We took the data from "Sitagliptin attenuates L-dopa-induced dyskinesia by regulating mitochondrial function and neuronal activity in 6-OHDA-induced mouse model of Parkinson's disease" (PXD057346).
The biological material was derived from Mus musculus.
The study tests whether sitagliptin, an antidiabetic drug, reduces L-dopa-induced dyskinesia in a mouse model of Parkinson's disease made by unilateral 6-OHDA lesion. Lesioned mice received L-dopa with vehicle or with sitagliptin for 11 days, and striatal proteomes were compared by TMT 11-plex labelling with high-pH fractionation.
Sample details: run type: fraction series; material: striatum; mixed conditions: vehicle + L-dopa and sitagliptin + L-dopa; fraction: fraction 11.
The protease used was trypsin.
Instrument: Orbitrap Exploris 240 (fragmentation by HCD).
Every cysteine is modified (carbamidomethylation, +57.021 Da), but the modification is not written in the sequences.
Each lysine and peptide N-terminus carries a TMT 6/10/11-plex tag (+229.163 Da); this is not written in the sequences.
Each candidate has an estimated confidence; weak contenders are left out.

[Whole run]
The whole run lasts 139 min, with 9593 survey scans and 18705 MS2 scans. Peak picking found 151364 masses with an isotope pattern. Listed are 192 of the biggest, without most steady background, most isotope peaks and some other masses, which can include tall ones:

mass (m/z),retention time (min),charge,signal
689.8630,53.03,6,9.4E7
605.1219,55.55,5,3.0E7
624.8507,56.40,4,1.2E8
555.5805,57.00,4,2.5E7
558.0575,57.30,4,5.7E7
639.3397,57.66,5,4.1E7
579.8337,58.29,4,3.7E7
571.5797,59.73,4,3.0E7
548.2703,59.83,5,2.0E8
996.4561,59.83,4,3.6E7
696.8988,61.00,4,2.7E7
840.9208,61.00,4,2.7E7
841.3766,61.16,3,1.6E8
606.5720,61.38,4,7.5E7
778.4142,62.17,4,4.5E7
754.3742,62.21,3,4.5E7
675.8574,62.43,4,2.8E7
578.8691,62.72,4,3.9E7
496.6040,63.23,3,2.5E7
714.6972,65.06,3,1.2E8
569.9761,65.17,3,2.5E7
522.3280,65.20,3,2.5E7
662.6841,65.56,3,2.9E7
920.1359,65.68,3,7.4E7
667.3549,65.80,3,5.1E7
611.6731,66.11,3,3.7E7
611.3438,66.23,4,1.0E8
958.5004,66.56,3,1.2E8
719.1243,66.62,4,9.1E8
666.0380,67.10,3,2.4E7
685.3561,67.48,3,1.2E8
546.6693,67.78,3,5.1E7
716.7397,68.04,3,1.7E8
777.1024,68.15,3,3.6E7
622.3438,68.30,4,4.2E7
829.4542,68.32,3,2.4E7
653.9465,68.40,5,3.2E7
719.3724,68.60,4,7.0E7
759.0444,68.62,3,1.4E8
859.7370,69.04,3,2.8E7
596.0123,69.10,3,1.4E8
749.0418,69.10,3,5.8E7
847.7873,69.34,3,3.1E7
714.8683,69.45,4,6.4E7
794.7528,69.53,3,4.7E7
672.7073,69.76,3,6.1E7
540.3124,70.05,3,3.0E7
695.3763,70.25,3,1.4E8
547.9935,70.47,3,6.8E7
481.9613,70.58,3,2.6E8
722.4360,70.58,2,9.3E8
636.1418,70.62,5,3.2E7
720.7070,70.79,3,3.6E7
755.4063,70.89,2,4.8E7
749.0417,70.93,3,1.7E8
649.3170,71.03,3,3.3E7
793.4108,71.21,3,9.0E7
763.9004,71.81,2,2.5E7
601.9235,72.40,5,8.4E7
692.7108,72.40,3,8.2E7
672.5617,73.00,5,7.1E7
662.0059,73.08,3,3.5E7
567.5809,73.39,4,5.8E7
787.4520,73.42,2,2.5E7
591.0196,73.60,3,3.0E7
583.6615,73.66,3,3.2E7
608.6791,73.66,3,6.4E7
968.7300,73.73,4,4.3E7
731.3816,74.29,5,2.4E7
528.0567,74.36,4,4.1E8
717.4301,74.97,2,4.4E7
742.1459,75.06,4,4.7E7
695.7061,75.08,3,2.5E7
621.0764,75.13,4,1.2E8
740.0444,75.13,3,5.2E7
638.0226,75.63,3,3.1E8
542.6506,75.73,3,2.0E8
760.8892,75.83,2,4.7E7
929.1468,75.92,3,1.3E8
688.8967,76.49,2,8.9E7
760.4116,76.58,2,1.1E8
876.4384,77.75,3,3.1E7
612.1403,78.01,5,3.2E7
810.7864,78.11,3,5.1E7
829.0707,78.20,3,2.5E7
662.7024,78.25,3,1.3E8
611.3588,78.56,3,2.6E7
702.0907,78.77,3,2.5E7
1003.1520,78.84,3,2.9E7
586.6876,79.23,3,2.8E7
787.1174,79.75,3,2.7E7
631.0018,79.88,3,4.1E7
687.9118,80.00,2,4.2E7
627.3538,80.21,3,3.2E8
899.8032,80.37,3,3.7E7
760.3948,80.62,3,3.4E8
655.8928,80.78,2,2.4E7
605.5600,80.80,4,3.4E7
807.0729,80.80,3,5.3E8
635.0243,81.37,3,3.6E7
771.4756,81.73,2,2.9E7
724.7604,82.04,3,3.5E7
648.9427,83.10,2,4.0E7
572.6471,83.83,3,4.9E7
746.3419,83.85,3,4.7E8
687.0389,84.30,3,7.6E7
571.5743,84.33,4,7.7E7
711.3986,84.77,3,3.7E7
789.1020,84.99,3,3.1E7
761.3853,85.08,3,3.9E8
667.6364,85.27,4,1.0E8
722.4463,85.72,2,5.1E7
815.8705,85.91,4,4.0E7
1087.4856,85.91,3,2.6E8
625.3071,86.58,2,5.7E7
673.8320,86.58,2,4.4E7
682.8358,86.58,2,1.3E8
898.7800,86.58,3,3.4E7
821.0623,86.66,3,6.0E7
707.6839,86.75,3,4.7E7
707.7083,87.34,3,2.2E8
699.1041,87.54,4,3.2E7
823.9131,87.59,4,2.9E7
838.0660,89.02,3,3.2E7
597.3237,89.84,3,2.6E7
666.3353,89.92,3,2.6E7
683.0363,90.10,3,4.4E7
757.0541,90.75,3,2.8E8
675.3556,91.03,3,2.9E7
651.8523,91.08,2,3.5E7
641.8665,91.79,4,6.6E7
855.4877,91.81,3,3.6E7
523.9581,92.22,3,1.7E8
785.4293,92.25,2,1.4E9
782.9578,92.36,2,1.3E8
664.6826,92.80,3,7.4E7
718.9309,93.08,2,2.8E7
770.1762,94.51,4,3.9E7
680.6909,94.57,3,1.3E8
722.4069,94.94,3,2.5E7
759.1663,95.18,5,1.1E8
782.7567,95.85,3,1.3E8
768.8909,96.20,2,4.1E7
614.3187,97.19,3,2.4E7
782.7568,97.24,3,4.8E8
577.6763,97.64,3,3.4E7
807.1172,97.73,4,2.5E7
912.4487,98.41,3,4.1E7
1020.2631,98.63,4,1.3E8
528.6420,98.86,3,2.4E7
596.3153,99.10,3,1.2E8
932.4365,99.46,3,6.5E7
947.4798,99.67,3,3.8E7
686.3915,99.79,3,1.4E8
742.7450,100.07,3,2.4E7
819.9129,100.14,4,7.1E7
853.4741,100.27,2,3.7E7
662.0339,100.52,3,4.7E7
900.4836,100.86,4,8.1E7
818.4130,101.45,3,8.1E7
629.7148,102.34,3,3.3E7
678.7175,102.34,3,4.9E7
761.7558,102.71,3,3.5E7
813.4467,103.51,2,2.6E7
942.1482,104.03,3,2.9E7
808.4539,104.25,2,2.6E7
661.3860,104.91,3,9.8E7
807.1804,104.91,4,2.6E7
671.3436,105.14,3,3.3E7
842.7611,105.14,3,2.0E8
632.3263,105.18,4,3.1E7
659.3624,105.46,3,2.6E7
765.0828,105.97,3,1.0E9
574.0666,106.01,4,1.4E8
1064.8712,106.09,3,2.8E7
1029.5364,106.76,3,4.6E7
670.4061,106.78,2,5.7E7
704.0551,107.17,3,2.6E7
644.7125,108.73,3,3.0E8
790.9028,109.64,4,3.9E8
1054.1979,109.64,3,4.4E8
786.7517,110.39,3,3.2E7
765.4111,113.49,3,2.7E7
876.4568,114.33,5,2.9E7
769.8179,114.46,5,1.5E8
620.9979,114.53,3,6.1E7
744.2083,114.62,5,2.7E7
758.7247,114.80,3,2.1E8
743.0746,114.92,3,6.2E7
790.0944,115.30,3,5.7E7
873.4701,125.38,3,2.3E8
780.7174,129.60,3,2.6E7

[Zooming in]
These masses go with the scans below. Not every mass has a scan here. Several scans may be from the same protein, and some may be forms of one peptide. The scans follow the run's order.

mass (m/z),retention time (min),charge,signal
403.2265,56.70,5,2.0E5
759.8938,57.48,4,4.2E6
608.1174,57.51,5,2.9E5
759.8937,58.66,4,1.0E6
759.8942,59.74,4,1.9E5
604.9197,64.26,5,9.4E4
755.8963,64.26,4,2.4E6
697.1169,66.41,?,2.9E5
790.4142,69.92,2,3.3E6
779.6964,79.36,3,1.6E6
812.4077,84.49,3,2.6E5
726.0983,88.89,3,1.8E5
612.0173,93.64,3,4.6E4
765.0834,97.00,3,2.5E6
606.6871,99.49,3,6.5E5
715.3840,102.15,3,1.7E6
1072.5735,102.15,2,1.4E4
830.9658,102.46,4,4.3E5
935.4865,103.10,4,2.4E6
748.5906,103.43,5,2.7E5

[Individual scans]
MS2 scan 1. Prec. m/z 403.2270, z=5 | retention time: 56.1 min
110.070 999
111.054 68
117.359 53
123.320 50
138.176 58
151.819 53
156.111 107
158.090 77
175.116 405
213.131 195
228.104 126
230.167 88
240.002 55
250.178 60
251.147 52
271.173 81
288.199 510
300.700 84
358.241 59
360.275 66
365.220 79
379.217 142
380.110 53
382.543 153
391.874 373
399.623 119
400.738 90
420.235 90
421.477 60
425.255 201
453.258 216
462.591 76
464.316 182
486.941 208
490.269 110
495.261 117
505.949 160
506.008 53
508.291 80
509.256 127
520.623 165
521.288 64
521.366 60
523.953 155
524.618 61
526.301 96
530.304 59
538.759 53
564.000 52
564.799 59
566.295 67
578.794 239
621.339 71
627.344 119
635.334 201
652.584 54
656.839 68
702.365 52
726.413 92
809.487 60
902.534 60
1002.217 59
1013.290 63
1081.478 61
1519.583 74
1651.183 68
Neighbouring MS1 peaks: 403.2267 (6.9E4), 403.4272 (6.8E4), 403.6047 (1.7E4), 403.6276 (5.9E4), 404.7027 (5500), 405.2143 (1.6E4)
Assignments: {"110.07": "imm H", "158.09": "y1-17", "175.12": "y1", "213.13": "y3^2+", "230.17": "tag ion", "250.18": "b2^2+", "251.15": "internal HI", "271.17": "y2-17", "288.20": "y2", "379.22": "b4^2+", "391.87": "b7^3+", "399.62": "precursor-18^5+", "425.26": "y3", "462.59": "b9^3+", "508.29": "y4-18", "509.26": "b6^2+", "526.30": "y4", "578.79": "b7-17^2+", "627.34": "y5", "635.33": "b8-17^2+", "726.41": "y6"}
Putative peptide: LREEMERIVTTHIR, secure, 99%

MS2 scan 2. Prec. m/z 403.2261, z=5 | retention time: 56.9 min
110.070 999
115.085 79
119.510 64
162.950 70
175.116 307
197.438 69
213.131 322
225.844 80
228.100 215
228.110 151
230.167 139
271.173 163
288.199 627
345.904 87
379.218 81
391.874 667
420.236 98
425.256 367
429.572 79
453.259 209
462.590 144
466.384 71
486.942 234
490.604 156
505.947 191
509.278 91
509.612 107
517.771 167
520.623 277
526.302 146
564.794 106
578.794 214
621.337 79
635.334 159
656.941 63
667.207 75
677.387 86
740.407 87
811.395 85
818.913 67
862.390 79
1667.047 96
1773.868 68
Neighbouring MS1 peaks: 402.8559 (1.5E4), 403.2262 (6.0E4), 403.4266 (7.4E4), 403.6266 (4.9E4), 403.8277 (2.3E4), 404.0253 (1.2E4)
Same precursor as scan 1. The peaks in common include that scan's b4^2+, b7^3+, b9^3+, y1, y2, y3, y3^2+ and y4.
Assignments: {"110.07": "imm H", "175.12": "y1", "213.13": "y3^2+", "230.17": "tag ion", "271.17": "y2-17", "288.20": "y2", "379.22": "b4^2+", "391.87": "b7^3+", "425.26": "y3", "429.57": "b8^3+", "462.59": "b9^3+", "509.28": "y4-17", "526.30": "y4", "578.79": "b7-17^2+", "635.33": "b8-17^2+", "740.41": "b4-17"}
Putative peptide: LREEMERIVTTHIR, secure, 99%

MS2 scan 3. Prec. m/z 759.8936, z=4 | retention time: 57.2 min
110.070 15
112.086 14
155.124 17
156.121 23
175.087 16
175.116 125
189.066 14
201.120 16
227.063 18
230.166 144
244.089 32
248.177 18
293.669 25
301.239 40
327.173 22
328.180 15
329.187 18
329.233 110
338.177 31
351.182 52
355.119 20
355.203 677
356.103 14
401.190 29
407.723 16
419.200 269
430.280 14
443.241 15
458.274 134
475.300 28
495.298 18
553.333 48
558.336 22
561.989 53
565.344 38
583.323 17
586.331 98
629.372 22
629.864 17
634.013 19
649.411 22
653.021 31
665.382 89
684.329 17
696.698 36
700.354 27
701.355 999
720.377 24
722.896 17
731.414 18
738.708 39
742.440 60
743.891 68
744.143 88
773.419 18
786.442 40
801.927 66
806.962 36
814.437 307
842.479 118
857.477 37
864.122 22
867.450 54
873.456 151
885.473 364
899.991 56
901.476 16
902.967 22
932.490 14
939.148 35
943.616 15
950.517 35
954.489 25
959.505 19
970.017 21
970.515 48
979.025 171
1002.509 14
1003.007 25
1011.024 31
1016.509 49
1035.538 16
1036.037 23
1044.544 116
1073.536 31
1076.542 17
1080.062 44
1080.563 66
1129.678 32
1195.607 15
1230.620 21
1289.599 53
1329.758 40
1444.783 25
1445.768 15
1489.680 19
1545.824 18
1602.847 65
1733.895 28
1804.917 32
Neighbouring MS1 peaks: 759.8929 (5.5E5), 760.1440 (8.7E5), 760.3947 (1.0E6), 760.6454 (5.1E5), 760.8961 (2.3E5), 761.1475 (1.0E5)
Assignments: {"112.09": "imm R-17", "175.12": "y1", "189.07": "internal MG", "230.17": "tag ion", "244.09": "internal QD", "301.24": "a1", "329.23": "b1", "355.20": "y3-64", "401.19": "y3-18", "419.20": "y3", "430.28": "a2", "458.27": "b2", "558.34": "a3", "583.32": "y11^3+", "586.33": "b3", "684.33": "b4-17", "701.36": "b4", "743.89": "precursor-64^4+", "744.14": "precursor-64^4+ isotope", "786.44": "a5", "814.44": "b5", "857.48": "a6", "873.46": "b18^3+", "885.47": "b6", "943.62": "internal KIKD", "979.03": "y14-64^2+", "1002.51": "y14-17^2+", "1003.01": "y14-17^2+ isotope", "1011.02": "y14^2+", "1016.51": "b7", "1044.54": "y15-64^2+", "1073.54": "b8", "1076.54": "y15^2+", "1289.60": "b10", "1489.68": "b12"}
Putative peptide: VEQDLAMGTDAEGEKIKDPM(ox)R, secure, 99%

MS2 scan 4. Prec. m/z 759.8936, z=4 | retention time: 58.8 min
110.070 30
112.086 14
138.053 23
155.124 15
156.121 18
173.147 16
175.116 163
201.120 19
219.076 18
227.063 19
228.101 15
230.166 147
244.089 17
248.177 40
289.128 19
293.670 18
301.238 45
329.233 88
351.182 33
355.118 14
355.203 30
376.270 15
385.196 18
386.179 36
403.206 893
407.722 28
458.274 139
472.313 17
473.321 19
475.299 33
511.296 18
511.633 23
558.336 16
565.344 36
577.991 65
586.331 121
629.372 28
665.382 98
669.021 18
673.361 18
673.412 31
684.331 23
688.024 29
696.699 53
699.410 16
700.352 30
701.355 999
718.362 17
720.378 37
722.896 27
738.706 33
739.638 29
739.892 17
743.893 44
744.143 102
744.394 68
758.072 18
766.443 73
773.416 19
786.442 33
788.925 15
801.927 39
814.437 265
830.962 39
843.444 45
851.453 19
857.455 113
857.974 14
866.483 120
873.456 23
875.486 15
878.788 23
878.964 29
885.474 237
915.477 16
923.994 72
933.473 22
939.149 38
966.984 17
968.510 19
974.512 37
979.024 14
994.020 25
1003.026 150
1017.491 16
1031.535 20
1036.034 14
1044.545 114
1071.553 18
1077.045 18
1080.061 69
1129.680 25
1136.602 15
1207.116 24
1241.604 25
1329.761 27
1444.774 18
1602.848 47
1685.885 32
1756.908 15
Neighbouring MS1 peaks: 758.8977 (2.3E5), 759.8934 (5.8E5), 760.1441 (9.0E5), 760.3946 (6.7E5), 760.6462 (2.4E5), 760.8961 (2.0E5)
Same precursor as scan 3, but 2 min later. A modification may sit on another residue here, which would move the fragments between the two sites. The peaks in common include that scan's b1, b2, b3, b4, b5, b6 and y1.
Assignments: {"112.09": "imm R-17", "175.12": "y1", "219.08": "internal AM(ox)", "230.17": "tag ion", "244.09": "internal QD", "289.13": "y2-17", "301.24": "a1", "329.23": "b1", "385.20": "y3-18", "386.18": "y3-17", "403.21": "y3", "458.27": "b2", "511.30": "y9^3+", "511.63": "y9^3+ isotope", "558.34": "a3", "577.99": "y11^3+", "586.33": "b3", "669.02": "y14^3+", "673.36": "a4", "673.41": "y7^2+", "684.33": "b4-17", "701.36": "b4", "743.89": "precursor-64^4+", "744.14": "precursor-64^4+ isotope", "744.39": "precursor-64^4+ 2nd isotope", "766.44": "y9^2+", "786.44": "a5", "814.44": "b5", "830.96": "y10^2+", "857.97": "y11-17^2+", "866.48": "y11^2+", "875.49": "y5", "878.79": "b18^3+", "885.47": "b6", "915.48": "y12-17^2+", "923.99": "y12^2+", "968.51": "b7-64", "974.51": "y13^2+", "994.02": "y14-18^2+", "1003.03": "y14^2+", "1241.60": "b10-64"}
Putative peptide: VEQDLAM(ox)GTDAEGEKIKDPMR, secure, 99%

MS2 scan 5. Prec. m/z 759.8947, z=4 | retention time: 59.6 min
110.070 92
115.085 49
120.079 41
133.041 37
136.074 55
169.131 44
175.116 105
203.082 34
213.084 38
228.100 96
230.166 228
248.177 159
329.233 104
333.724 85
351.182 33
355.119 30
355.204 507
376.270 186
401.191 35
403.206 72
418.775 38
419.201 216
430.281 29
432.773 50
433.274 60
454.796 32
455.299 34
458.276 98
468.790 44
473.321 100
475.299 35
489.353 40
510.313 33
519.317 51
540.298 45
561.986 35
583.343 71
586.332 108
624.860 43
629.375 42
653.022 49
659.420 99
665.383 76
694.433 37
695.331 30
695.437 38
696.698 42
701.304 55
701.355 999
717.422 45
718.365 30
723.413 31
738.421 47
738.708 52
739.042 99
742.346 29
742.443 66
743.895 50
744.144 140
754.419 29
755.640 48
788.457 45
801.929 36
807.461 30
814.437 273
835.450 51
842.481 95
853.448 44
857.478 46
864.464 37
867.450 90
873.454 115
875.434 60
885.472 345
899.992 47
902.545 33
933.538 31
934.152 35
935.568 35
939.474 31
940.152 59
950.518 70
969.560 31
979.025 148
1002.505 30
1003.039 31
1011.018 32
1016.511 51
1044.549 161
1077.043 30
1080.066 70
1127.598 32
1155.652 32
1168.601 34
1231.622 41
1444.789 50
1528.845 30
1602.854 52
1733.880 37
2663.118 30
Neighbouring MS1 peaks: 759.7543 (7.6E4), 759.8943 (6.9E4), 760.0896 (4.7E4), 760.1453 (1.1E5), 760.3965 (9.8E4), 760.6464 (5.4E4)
Same precursor as scan 3, but 2 min later. Recurring here: scan 3's b4, b5, b6, b7, b18^3+, y1, y3 and y14^2+.
Assignments: {"175.12": "y1", "230.17": "tag ion", "329.23": "b1", "355.20": "y3-64", "401.19": "y3-18", "419.20": "y3", "430.28": "a2", "458.28": "b2", "586.33": "b3", "701.36": "b4", "743.90": "precursor-64^4+", "744.14": "precursor-64^4+ isotope", "755.64": "precursor-17^4+", "814.44": "b5", "857.48": "a6", "873.45": "b18^3+", "885.47": "b6", "979.03": "y14-64^2+", "1002.51": "y14-17^2+", "1011.02": "y14^2+", "1016.51": "b7", "1168.60": "y17^2+"}
Putative peptide: VEQDLAMGTDAEGEKIKDPM(ox)R, probable, 90%

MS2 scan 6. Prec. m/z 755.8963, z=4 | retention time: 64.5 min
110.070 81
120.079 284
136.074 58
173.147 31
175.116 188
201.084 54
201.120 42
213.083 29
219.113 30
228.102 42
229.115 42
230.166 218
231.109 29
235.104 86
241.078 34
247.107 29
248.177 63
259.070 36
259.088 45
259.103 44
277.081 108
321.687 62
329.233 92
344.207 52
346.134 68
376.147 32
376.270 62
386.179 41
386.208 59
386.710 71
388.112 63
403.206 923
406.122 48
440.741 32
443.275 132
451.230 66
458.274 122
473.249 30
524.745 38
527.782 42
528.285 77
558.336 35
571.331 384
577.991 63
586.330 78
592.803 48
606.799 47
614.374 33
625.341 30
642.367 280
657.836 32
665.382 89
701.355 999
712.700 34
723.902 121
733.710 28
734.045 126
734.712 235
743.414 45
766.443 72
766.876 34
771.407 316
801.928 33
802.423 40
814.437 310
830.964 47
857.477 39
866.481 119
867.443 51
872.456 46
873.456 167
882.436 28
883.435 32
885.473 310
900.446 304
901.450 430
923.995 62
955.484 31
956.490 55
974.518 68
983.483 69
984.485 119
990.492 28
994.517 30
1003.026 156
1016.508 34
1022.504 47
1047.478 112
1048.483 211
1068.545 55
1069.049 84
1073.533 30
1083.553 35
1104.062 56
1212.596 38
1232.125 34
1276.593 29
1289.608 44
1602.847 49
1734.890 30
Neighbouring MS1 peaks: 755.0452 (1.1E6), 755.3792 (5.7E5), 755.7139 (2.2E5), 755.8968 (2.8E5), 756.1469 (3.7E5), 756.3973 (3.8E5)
Compared with scan 3, this peptide measures about 15.99 Da lighter. Shared peaks include scan 3's b4, b5, b6, b7, b8, b10, b18^3+ and y1. Shifted by that mass, divided by the ion's charge: scan 3's y3 to 403.21, y11^3+ to 577.99, y14^2+ to 1003.03, y15^2+ to 1068.55.
Assignments: {"175.12": "y1", "201.08": "internal AE", "201.12": "internal DL-28", "213.08": "internal DP", "229.12": "internal DL", "230.17": "tag ion", "329.23": "b1", "386.18": "y3-17", "403.21": "y3", "458.27": "b2", "558.34": "a3", "577.99": "y11^3+", "586.33": "b3", "701.36": "b4", "712.70": "y15^3+", "766.44": "y9^2+", "814.44": "b5", "830.96": "y10^2+", "857.48": "y5-18", "866.48": "y11^2+", "873.46": "b18^3+", "885.47": "b6", "924.00": "y12^2+", "974.52": "y13^2+", "994.52": "y14-17^2+", "1003.03": "y14^2+", "1016.51": "b7", "1068.55": "y15^2+", "1069.05": "y15^2+ isotope", "1073.53": "b8", "1104.06": "y16^2+", "1289.61": "b10"}
Putative peptide: VEQDLAMGTDAEGEKIKDPMR, secure, 99%

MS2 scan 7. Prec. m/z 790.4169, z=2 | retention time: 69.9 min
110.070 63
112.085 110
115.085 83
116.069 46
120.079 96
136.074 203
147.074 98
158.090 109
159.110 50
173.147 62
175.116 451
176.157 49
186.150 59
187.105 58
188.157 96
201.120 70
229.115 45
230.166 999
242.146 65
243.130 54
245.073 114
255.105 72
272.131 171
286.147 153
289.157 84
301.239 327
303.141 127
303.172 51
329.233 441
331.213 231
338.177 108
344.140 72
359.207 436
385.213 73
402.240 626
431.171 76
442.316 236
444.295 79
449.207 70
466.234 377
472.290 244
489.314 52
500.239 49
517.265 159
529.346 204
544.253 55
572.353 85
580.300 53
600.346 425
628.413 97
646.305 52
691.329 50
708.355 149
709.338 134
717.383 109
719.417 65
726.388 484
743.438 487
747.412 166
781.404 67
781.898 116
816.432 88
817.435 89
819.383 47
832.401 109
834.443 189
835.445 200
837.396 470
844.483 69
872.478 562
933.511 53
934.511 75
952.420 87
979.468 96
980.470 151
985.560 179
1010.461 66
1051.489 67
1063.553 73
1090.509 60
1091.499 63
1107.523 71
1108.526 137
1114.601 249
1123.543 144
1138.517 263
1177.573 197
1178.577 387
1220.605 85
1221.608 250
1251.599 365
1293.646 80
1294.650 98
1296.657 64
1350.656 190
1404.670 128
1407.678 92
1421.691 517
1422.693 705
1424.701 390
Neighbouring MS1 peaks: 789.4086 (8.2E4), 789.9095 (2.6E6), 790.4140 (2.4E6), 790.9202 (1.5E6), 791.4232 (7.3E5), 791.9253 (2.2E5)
Assignments: {"112.09": "imm R-17", "136.07": "imm Y", "147.07": "y1", "230.17": "tag ion", "286.15": "y2-17", "301.24": "a1", "303.17": "y2", "329.23": "b1", "344.14": "internal VDE", "431.17": "internal SVDE", "442.32": "b2", "449.21": "y3-17", "466.23": "y3", "529.35": "b3", "628.41": "b4", "691.33": "y5-17", "708.36": "y5", "717.38": "b10^2+", "743.44": "b5", "781.40": "precursor-18^2+", "781.90": "precursor-17^2+", "819.38": "y6-18", "837.40": "y6", "844.48": "a6", "872.48": "b6", "952.42": "y7", "985.56": "b7", "1051.49": "y8", "1114.60": "b8", "1138.52": "y9", "1251.60": "y10"}
Putative peptide: VISVDELEYRQ, secure, 99%

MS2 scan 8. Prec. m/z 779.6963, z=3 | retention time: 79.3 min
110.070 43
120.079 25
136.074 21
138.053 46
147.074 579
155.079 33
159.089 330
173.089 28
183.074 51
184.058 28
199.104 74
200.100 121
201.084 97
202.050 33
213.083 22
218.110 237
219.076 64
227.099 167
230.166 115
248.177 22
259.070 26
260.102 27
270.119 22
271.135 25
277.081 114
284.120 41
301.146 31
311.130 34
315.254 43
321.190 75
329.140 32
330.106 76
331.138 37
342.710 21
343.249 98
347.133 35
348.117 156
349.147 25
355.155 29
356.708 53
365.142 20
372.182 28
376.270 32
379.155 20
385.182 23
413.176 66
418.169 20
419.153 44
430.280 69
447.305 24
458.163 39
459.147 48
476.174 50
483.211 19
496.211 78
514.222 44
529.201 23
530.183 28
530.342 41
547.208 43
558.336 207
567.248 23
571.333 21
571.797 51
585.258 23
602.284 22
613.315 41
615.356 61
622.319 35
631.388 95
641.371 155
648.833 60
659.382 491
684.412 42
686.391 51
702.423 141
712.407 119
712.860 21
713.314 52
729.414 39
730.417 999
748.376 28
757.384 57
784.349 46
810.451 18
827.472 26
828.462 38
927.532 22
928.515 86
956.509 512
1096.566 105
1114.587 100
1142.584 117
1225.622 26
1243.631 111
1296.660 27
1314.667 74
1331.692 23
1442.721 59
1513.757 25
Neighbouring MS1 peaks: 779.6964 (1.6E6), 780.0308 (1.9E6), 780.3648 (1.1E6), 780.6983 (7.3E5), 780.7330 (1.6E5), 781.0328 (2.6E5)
Assignments: {"147.07": "y1", "155.08": "internal TA-18", "159.09": "imm W", "173.09": "internal TA", "199.10": "internal PE-28", "200.10": "y2-18", "201.08": "y2-17", "218.11": "y2", "219.08": "internal M(ox)A", "227.10": "internal PE", "230.17": "tag ion", "271.14": "internal AQA", "301.15": "y3-64", "311.13": "internal EAQ-18", "315.25": "a1", "329.14": "internal EAQ", "331.14": "internal QAM", "343.25": "b1", "347.13": "y3-18", "348.12": "y3-17", "365.14": "y3", "372.18": "internal TAQA", "413.18": "internal PEW", "418.17": "internal AQM(ox)A", "430.28": "b2", "476.17": "y4-17", "514.22": "internal PEWT", "530.34": "a3", "547.21": "y5-17", "558.34": "b3", "585.26": "internal PEWTA", "631.39": "a4", "641.37": "b4-18", "659.38": "b4", "702.42": "a5", "712.41": "b5-18", "713.31": "internal PEWTAQ", "730.42": "b5", "827.47": "b6", "928.52": "a7", "956.51": "b7", "1114.59": "a8", "1142.58": "b8", "1225.62": "b9-18", "1243.63": "b9", "1296.66": "b10-18", "1314.67": "b10", "1442.72": "b11", "1513.76": "b12"}
Putative peptide: ISQTAPEWTAQAMEAQM(ox)AQ, secure, 99%

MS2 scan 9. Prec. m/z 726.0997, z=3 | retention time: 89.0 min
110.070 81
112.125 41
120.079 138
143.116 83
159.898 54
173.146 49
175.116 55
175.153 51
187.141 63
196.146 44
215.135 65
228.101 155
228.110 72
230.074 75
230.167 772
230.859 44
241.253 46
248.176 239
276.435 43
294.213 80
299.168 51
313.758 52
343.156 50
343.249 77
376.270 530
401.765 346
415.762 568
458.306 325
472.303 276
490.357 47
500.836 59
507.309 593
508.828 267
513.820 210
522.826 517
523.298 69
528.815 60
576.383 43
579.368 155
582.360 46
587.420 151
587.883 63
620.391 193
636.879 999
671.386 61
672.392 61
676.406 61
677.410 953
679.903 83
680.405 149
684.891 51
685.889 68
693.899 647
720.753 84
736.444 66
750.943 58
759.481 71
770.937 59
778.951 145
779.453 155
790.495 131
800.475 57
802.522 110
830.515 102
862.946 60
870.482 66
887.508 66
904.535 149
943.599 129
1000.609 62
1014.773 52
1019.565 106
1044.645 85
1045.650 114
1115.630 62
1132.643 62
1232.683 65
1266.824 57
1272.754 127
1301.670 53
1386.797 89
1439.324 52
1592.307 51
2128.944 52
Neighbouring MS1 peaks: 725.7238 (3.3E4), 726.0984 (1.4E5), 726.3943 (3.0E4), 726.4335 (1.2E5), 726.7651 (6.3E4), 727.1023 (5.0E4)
Assignments: {"187.14": "internal LT-28", "215.14": "internal LT", "230.07": "internal N(deam)N", "230.17": "tag ion", "294.21": "b1^2+", "343.16": "internal IN(deam)N", "376.27": "y1", "415.76": "b3^2+", "472.30": "b4^2+", "507.31": "y2", "513.82": "b5-18^2+", "522.83": "b5^2+", "579.37": "b6^2+", "587.42": "b1", "620.39": "y3", "636.88": "b7^2+", "677.41": "y4", "684.89": "b8-18^2+", "693.90": "b8^2+", "778.95": "b10^2+", "779.45": "b10^2+ isotope", "790.50": "y5", "802.52": "a3", "830.52": "b3", "887.51": "y6-17", "904.54": "y6", "943.60": "b4", "1019.57": "y7", "1044.65": "b5", "1132.64": "y8", "1272.75": "b7", "1386.80": "b8"}
Putative peptide: KGWLTIN(deam)NIGIMK, secure, 99%

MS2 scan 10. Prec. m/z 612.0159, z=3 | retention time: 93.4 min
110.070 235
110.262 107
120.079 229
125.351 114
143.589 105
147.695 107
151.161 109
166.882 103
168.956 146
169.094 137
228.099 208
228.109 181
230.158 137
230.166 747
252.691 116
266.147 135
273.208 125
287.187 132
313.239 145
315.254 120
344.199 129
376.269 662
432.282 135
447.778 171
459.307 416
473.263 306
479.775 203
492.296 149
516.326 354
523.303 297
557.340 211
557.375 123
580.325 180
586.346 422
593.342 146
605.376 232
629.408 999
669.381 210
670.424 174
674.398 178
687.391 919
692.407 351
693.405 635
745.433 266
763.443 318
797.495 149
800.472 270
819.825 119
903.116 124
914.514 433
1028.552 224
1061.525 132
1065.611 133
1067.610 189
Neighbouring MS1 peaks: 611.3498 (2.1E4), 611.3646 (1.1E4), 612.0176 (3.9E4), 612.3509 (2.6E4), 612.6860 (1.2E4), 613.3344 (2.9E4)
Assignments: {"230.17": "tag ion", "287.19": "b1", "376.27": "y1", "459.31": "y2-64", "473.26": "b2", "523.30": "y2", "586.35": "b3", "629.41": "y4-64", "669.38": "b4-18", "687.39": "b4", "693.41": "y4", "800.47": "b5", "914.51": "b6", "1028.55": "b7"}
Putative peptide: GWLTINNIGIM(ox)K, secure, 99%
Probable co-eluting peptide: YVISAIPPALGM(ox)K [z=3] - b2 492.30, y3 580.33, b3 605.38, b4 692.41, b5 763.44

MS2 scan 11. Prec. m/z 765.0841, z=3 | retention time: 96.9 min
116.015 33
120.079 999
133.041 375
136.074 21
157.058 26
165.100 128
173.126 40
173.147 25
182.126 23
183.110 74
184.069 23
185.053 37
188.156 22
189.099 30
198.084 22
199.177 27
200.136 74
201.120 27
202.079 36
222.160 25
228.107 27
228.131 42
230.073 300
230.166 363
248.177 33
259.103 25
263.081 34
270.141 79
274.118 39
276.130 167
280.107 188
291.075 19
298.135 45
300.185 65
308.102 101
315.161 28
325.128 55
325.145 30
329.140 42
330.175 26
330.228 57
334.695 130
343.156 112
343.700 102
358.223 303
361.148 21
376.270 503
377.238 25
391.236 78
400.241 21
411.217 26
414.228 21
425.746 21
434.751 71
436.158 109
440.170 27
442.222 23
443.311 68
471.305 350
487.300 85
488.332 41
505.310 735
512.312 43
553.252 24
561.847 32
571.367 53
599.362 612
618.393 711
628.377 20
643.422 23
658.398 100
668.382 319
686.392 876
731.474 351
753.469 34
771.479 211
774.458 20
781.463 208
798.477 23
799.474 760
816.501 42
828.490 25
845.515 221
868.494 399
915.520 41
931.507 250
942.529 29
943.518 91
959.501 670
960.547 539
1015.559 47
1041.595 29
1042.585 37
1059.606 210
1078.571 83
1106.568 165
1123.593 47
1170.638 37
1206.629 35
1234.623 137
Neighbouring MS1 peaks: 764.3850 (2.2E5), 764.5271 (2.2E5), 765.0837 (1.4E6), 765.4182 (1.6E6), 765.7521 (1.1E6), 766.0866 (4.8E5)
Assignments: {"120.08": "imm F", "133.04": "imm C(cam)", "173.13": "internal SL-28", "183.11": "internal SL-18", "200.14": "internal QV-28", "201.12": "internal SL", "202.08": "internal N(deam)N-28", "228.13": "internal QV", "230.07": "internal N(deam)N", "230.17": "tag ion", "274.12": "internal LC", "276.13": "internal FQ", "280.11": "internal CF-28", "308.10": "internal CF", "329.14": "internal VN(deam)N", "330.23": "a1", "343.16": "internal QVN(deam)", "358.22": "b1", "361.15": "internal SLC", "376.27": "y1", "436.16": "internal CFQ", "442.22": "internal VN(deam)NL", "443.31": "a2", "471.31": "b2", "487.30": "y2-18", "505.31": "y2", "571.37": "a3", "599.36": "b3", "618.39": "y3", "658.40": "a4", "668.38": "b4-18", "686.39": "b4", "731.47": "y4", "771.48": "a5", "781.46": "b5-18", "799.47": "b5", "828.49": "y5-17", "845.52": "y5", "931.51": "a6", "942.53": "y6-18", "943.52": "y6-17", "959.50": "b6", "960.55": "y6", "1041.60": "y7-18", "1042.59": "y7-17", "1059.61": "y7", "1078.57": "a7", "1106.57": "b7", "1170.64": "y8-17", "1206.63": "a8", "1234.62": "b8"}
Putative peptide: QIQSLCFQVN(deam)NLLEK, secure, 98%

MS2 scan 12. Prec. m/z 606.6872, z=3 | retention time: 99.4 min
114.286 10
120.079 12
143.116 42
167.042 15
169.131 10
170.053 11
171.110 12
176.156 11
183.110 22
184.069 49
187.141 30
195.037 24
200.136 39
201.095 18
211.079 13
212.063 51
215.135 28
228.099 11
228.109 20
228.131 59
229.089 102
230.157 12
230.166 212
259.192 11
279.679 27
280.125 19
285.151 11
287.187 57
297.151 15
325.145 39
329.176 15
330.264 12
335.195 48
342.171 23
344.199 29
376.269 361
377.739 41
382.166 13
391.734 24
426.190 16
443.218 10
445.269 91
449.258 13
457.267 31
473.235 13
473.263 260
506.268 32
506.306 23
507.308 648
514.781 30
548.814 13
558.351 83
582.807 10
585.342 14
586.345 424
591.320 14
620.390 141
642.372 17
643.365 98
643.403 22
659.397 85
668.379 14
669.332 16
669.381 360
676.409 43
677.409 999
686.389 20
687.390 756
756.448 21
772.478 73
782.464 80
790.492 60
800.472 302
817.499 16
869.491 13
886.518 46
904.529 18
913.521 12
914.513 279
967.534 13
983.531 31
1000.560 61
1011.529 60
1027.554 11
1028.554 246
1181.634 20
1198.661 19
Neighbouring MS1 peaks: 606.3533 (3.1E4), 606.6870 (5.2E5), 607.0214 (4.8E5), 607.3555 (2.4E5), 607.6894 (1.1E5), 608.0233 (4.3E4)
Against scan 10, the neutral mass is about 15.99 Da lighter. Shared peaks include scan 10's b1, b2, b3, b4, b5, b6, b7 and y1. Moved by the same mass: scan 10's y2 to 507.31, y4 to 677.41.
Assignments: {"143.12": "internal IG-28", "171.11": "internal IG", "187.14": "internal LT-28", "200.14": "internal IN-28", "201.10": "internal NN-28", "215.14": "internal LT", "228.13": "internal IN", "229.09": "internal NN", "230.17": "tag ion", "259.19": "a1", "285.15": "internal NIG", "287.19": "b1", "329.18": "internal TIN", "342.17": "internal INN", "376.27": "y1", "443.22": "internal TINN", "445.27": "a2", "473.26": "b2", "507.31": "y2", "558.35": "a3", "586.35": "b3", "620.39": "y3", "659.40": "y4-18", "669.38": "b4-18", "677.41": "y4", "687.39": "b4", "772.48": "a5", "782.46": "b5-18", "790.49": "y5", "800.47": "b5", "886.52": "a6", "904.53": "y6", "914.51": "b6", "1000.56": "a7", "1011.53": "b7-17", "1028.55": "b7", "1181.63": "b9-17", "1198.66": "b9"}
Putative peptide: GWLTINNIGIMK, secure, 99%

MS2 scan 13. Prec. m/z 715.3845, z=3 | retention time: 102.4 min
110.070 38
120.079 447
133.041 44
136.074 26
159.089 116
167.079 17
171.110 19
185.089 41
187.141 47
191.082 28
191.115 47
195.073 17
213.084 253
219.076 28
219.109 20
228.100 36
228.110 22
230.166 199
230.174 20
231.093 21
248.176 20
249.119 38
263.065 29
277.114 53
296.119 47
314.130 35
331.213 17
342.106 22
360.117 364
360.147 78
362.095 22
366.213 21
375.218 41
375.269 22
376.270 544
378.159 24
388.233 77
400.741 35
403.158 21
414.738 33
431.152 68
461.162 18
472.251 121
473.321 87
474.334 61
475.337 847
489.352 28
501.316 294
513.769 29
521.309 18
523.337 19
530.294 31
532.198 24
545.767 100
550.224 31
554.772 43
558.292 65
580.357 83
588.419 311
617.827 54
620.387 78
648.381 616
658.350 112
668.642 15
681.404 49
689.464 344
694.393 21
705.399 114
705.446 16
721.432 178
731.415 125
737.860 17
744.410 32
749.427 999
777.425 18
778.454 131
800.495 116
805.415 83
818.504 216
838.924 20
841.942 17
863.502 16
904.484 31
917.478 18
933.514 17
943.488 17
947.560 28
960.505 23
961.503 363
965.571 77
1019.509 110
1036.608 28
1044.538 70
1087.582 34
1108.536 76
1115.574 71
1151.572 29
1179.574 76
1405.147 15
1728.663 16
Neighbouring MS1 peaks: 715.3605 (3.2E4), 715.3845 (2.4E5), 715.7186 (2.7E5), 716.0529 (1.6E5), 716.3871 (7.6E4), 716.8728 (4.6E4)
Assignments: {"120.08": "imm F", "171.11": "internal GL", "185.09": "internal PD-28", "191.08": "internal M(ox)A-28", "191.12": "internal AF-28", "213.08": "internal PD", "219.08": "internal M(ox)A", "219.11": "internal AF", "230.17": "tag ion", "231.09": "internal ET", "249.12": "internal FT", "263.07": "internal DM(ox)", "277.11": "internal FE", "296.12": "internal TPD-18", "314.13": "internal TPD", "331.21": "b1", "360.12": "internal PDM(ox)", "360.15": "internal FET-18", "376.27": "y1", "378.16": "internal FET", "388.23": "b2", "431.15": "internal PDM(ox)A", "461.16": "internal TPDM(ox)", "473.32": "a3", "475.34": "y2", "501.32": "b3", "588.42": "y3", "620.39": "a4", "648.38": "b4", "689.46": "y4", "721.43": "a5", "731.42": "b5-18", "749.43": "b5", "800.50": "y5-18", "818.50": "y5", "933.51": "a7", "943.49": "b7-18", "947.56": "y6-18", "961.50": "b7", "965.57": "y6", "1036.61": "y7", "1044.54": "b8-64", "1108.54": "b8", "1115.57": "b9-64", "1151.57": "a9", "1179.57": "b9"}
Putative peptide: TGLFTPDM(ox)AFETIVK, secure, 99%

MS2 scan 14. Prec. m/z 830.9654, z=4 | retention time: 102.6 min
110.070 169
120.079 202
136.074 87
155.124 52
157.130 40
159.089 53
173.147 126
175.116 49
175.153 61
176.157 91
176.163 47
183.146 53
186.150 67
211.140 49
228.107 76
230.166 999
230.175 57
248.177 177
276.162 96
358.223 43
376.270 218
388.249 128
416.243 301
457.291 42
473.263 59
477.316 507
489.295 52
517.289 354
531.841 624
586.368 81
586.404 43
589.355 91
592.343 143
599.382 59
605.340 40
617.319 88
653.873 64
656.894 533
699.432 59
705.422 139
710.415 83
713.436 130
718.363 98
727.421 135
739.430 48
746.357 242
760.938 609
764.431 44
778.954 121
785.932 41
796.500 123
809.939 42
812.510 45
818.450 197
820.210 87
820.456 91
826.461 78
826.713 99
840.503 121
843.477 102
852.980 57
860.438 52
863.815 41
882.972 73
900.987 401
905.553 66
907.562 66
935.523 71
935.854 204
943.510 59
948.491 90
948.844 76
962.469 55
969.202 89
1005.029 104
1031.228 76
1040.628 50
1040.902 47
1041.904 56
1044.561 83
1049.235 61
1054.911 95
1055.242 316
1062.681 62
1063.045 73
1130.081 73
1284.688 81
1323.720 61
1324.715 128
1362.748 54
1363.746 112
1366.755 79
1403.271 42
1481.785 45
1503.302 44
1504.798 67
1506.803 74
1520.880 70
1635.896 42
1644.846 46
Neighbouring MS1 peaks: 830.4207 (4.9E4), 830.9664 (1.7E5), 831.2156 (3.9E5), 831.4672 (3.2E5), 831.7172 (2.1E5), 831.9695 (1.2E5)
Assignments: {"159.09": "imm W", "183.15": "internal PI-28", "211.14": "internal PI", "230.17": "tag ion", "376.27": "y1", "388.25": "a1", "416.24": "b1", "477.32": "y2", "489.30": "a2", "517.29": "b2", "531.84": "y5^2+", "586.37": "internal IKD", "589.36": "y6^2+", "592.34": "y3", "599.38": "b6^2+", "653.87": "y7^2+", "656.89": "b7^2+", "699.43": "a4", "705.42": "y4", "710.42": "y8^2+", "713.44": "b8^2+", "727.42": "b4", "760.94": "y9^2+", "778.95": "b9^2+", "796.50": "internal PIIKD", "809.94": "y10-17^2+", "812.51": "a5", "818.45": "y10^2+", "826.46": "precursor-18^4+", "826.71": "precursor-17^4+", "840.50": "b5", "843.48": "b10^2+", "882.97": "y11^2+", "900.99": "b11^2+", "935.52": "y18^3+", "935.85": "y18^3+ isotope", "948.49": "y12^2+", "948.84": "b18^3+", "969.20": "y19^3+", "1005.03": "y13^2+", "1062.68": "y5", "1130.08": "b15^2+", "1520.88": "y9", "1635.90": "y10"}
Putative peptide: WTPIIKDIMEDTIEDKLDTK, secure, 99%

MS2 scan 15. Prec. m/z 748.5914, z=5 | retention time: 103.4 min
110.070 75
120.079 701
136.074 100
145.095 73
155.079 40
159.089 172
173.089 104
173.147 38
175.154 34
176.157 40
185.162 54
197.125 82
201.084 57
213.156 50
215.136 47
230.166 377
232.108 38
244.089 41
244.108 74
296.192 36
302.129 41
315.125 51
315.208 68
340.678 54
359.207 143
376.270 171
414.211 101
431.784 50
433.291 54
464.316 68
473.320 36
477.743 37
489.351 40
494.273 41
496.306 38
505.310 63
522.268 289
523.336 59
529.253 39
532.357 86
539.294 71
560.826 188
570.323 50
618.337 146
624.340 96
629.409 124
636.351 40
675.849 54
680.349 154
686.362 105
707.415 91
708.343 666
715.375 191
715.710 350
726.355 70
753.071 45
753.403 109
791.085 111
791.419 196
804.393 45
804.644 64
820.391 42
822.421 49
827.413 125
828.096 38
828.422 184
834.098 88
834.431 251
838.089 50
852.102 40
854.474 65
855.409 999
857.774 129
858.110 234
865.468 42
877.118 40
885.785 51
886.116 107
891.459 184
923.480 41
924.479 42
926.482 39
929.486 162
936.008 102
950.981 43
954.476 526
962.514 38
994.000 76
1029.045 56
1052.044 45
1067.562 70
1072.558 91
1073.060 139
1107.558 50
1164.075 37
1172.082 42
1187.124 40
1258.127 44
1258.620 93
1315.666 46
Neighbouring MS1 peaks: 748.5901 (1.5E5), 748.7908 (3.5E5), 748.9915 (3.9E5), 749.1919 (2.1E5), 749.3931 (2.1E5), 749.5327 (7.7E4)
Assignments: {"120.08": "imm F", "136.07": "imm Y", "145.10": "internal TA-28", "155.08": "internal TA-18", "159.09": "imm W", "173.09": "internal TA", "185.16": "internal VL-28", "197.13": "internal LT-18", "201.08": "internal AE", "213.16": "internal VL", "215.14": "internal LT", "230.17": "tag ion", "244.09": "internal EN", "302.13": "internal TAE", "315.13": "internal AEN", "359.21": "b1", "376.27": "y1", "431.78": "y3^2+", "494.27": "a2", "496.31": "y4^2+", "505.31": "y2", "522.27": "b2", "560.83": "y5^2+", "618.34": "y6^2+", "624.34": "y9^3+", "675.85": "y7^2+", "680.35": "a3", "686.36": "y10^3+", "708.34": "b3", "715.38": "y11^3+", "715.71": "y11^3+ isotope", "753.07": "y12^3+", "753.40": "y12^3+ isotope", "791.09": "y13^3+", "791.42": "y13^3+ isotope", "822.42": "internal WYKD", "827.41": "a4", "834.10": "y14^3+", "834.43": "y14^3+ isotope", "854.47": "y8^2+", "855.41": "b4", "857.77": "y15^3+", "858.11": "y15^3+ isotope", "891.46": "y16^3+", "926.48": "a5", "936.01": "y9^2+", "954.48": "b5", "1029.05": "y10^2+", "1067.56": "b6", "1072.56": "y11^2+", "1073.06": "y11^2+ isotope"}
Putative peptide: EYWFVLTAENLSWYKDDEEKEK, secure, 99%

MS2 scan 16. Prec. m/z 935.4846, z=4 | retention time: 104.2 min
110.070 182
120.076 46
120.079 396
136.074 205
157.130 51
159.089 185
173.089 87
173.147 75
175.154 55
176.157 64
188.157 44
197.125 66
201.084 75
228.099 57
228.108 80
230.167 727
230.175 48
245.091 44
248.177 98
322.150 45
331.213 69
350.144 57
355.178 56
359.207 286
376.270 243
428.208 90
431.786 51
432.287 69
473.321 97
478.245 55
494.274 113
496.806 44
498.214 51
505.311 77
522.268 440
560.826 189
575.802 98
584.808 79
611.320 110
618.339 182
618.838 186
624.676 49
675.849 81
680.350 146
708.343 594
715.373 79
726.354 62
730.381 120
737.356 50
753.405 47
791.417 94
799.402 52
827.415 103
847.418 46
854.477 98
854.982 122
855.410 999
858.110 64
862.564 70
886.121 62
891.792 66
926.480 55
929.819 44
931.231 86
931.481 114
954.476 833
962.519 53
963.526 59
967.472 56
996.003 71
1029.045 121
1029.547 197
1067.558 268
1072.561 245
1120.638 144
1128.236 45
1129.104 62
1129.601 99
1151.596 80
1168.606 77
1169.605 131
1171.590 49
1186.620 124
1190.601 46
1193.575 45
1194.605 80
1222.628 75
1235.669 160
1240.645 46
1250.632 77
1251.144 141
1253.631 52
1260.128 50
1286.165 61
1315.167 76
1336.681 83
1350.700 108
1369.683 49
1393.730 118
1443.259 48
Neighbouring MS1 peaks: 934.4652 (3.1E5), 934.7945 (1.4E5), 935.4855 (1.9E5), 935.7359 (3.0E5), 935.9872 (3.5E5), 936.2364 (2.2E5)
The same neutral mass as scan 15, at another charge. Shared peaks include that scan's y3^2+, y5^2+, y6^2+, y7^2+, y8^2+, y10^2+, y11^2+ and y11^3+.
Assignments: {"120.08": "imm F", "136.07": "imm Y", "159.09": "imm W", "173.09": "internal TA", "201.08": "internal AE", "230.17": "tag ion", "322.15": "internal YW-28", "331.21": "a1", "350.14": "internal YW", "359.21": "b1", "376.27": "y1", "428.21": "internal AENL", "431.79": "y3^2+", "494.27": "a2", "505.31": "y2", "522.27": "b2", "560.83": "y5^2+", "618.34": "y6^2+", "618.84": "y6^2+ isotope", "675.85": "y7^2+", "680.35": "a3", "708.34": "b3", "715.37": "y11^3+", "827.42": "a4", "854.48": "y8^2+", "854.98": "y8^2+ isotope", "855.41": "b4", "862.56": "y3", "926.48": "a5", "931.23": "precursor-17^4+", "931.48": "precursor-17^4+ isotope", "954.48": "b5", "1029.05": "y10^2+", "1029.55": "y10^2+ isotope", "1067.56": "b6", "1072.56": "y11^2+", "1120.64": "y5", "1129.10": "y12^2+", "1129.60": "y12^2+ isotope", "1168.61": "b7", "1235.67": "y6", "1250.63": "y14^2+", "1251.14": "y14^2+ isotope", "1286.17": "y15^2+", "1336.68": "y16^2+", "1350.70": "y7"}
Putative peptide: EYWFVLTAENLSWYKDDEEKEK, secure, 99%

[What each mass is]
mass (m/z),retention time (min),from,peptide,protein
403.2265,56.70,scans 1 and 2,LREEMERIVTTHIR,Dnm1
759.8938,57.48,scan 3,VEQDLAMGTDAEGEKIKDPM(ox)R,Stxbp1
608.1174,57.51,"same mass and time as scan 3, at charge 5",VEQDLAMGTDAEGEKIKDPM(ox)R,Stxbp1
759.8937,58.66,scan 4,VEQDLAM(ox)GTDAEGEKIKDPMR,Stxbp1
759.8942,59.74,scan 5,VEQDLAMGTDAEGEKIKDPM(ox)R,Stxbp1
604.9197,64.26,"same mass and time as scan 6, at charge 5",VEQDLAMGTDAEGEKIKDPMR,Stxbp1
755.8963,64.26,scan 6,VEQDLAMGTDAEGEKIKDPMR,Stxbp1
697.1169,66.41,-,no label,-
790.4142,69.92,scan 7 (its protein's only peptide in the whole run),VISVDELEYRQ,Eif4enif1 (rests on one peptide)
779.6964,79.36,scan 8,ISQTAPEWTAQAMEAQM(ox)AQ,Cops4
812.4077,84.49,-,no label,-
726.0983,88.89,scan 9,KGWLTIN(deam)NIGIMK,Dnm1
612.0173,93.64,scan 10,GWLTINNIGIM(ox)K,Dnm1
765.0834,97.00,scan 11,QIQSLCFQVN(deam)NLLEK,Cops4
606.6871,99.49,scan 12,GWLTINNIGIMK,Dnm1
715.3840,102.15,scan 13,TGLFTPDM(ox)AFETIVK,Dnm1
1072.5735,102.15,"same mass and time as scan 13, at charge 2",TGLFTPDM(ox)AFETIVK,Dnm1
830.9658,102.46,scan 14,WTPIIKDIMEDTIEDKLDTK,Stxbp1
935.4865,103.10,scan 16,EYWFVLTAENLSWYKDDEEKEK,Dnm1
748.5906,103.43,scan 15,EYWFVLTAENLSWYKDDEEKEK,Dnm1

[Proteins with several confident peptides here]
- Scans 1, 2, 9, 10, 12, 13, 15 and 16: 5 peptides of Dynamin-1 (Dnm1, P39053). These scans cover residues 400-414, 452-465, 523-535 and 540-561 of its 867 residues.
- Scans 3, 4, 5, 6 and 14: 2 peptides of Syntaxin-binding protein 1 (Stxbp1, O08599). These scans cover residues 368-388 and 478-497 of its 594 residues.
- Scans 8 and 11: 2 peptides of COP9 signalosome complex subunit 4 (Cops4, O88544). These scans cover residues 373-406 of its 406 residues.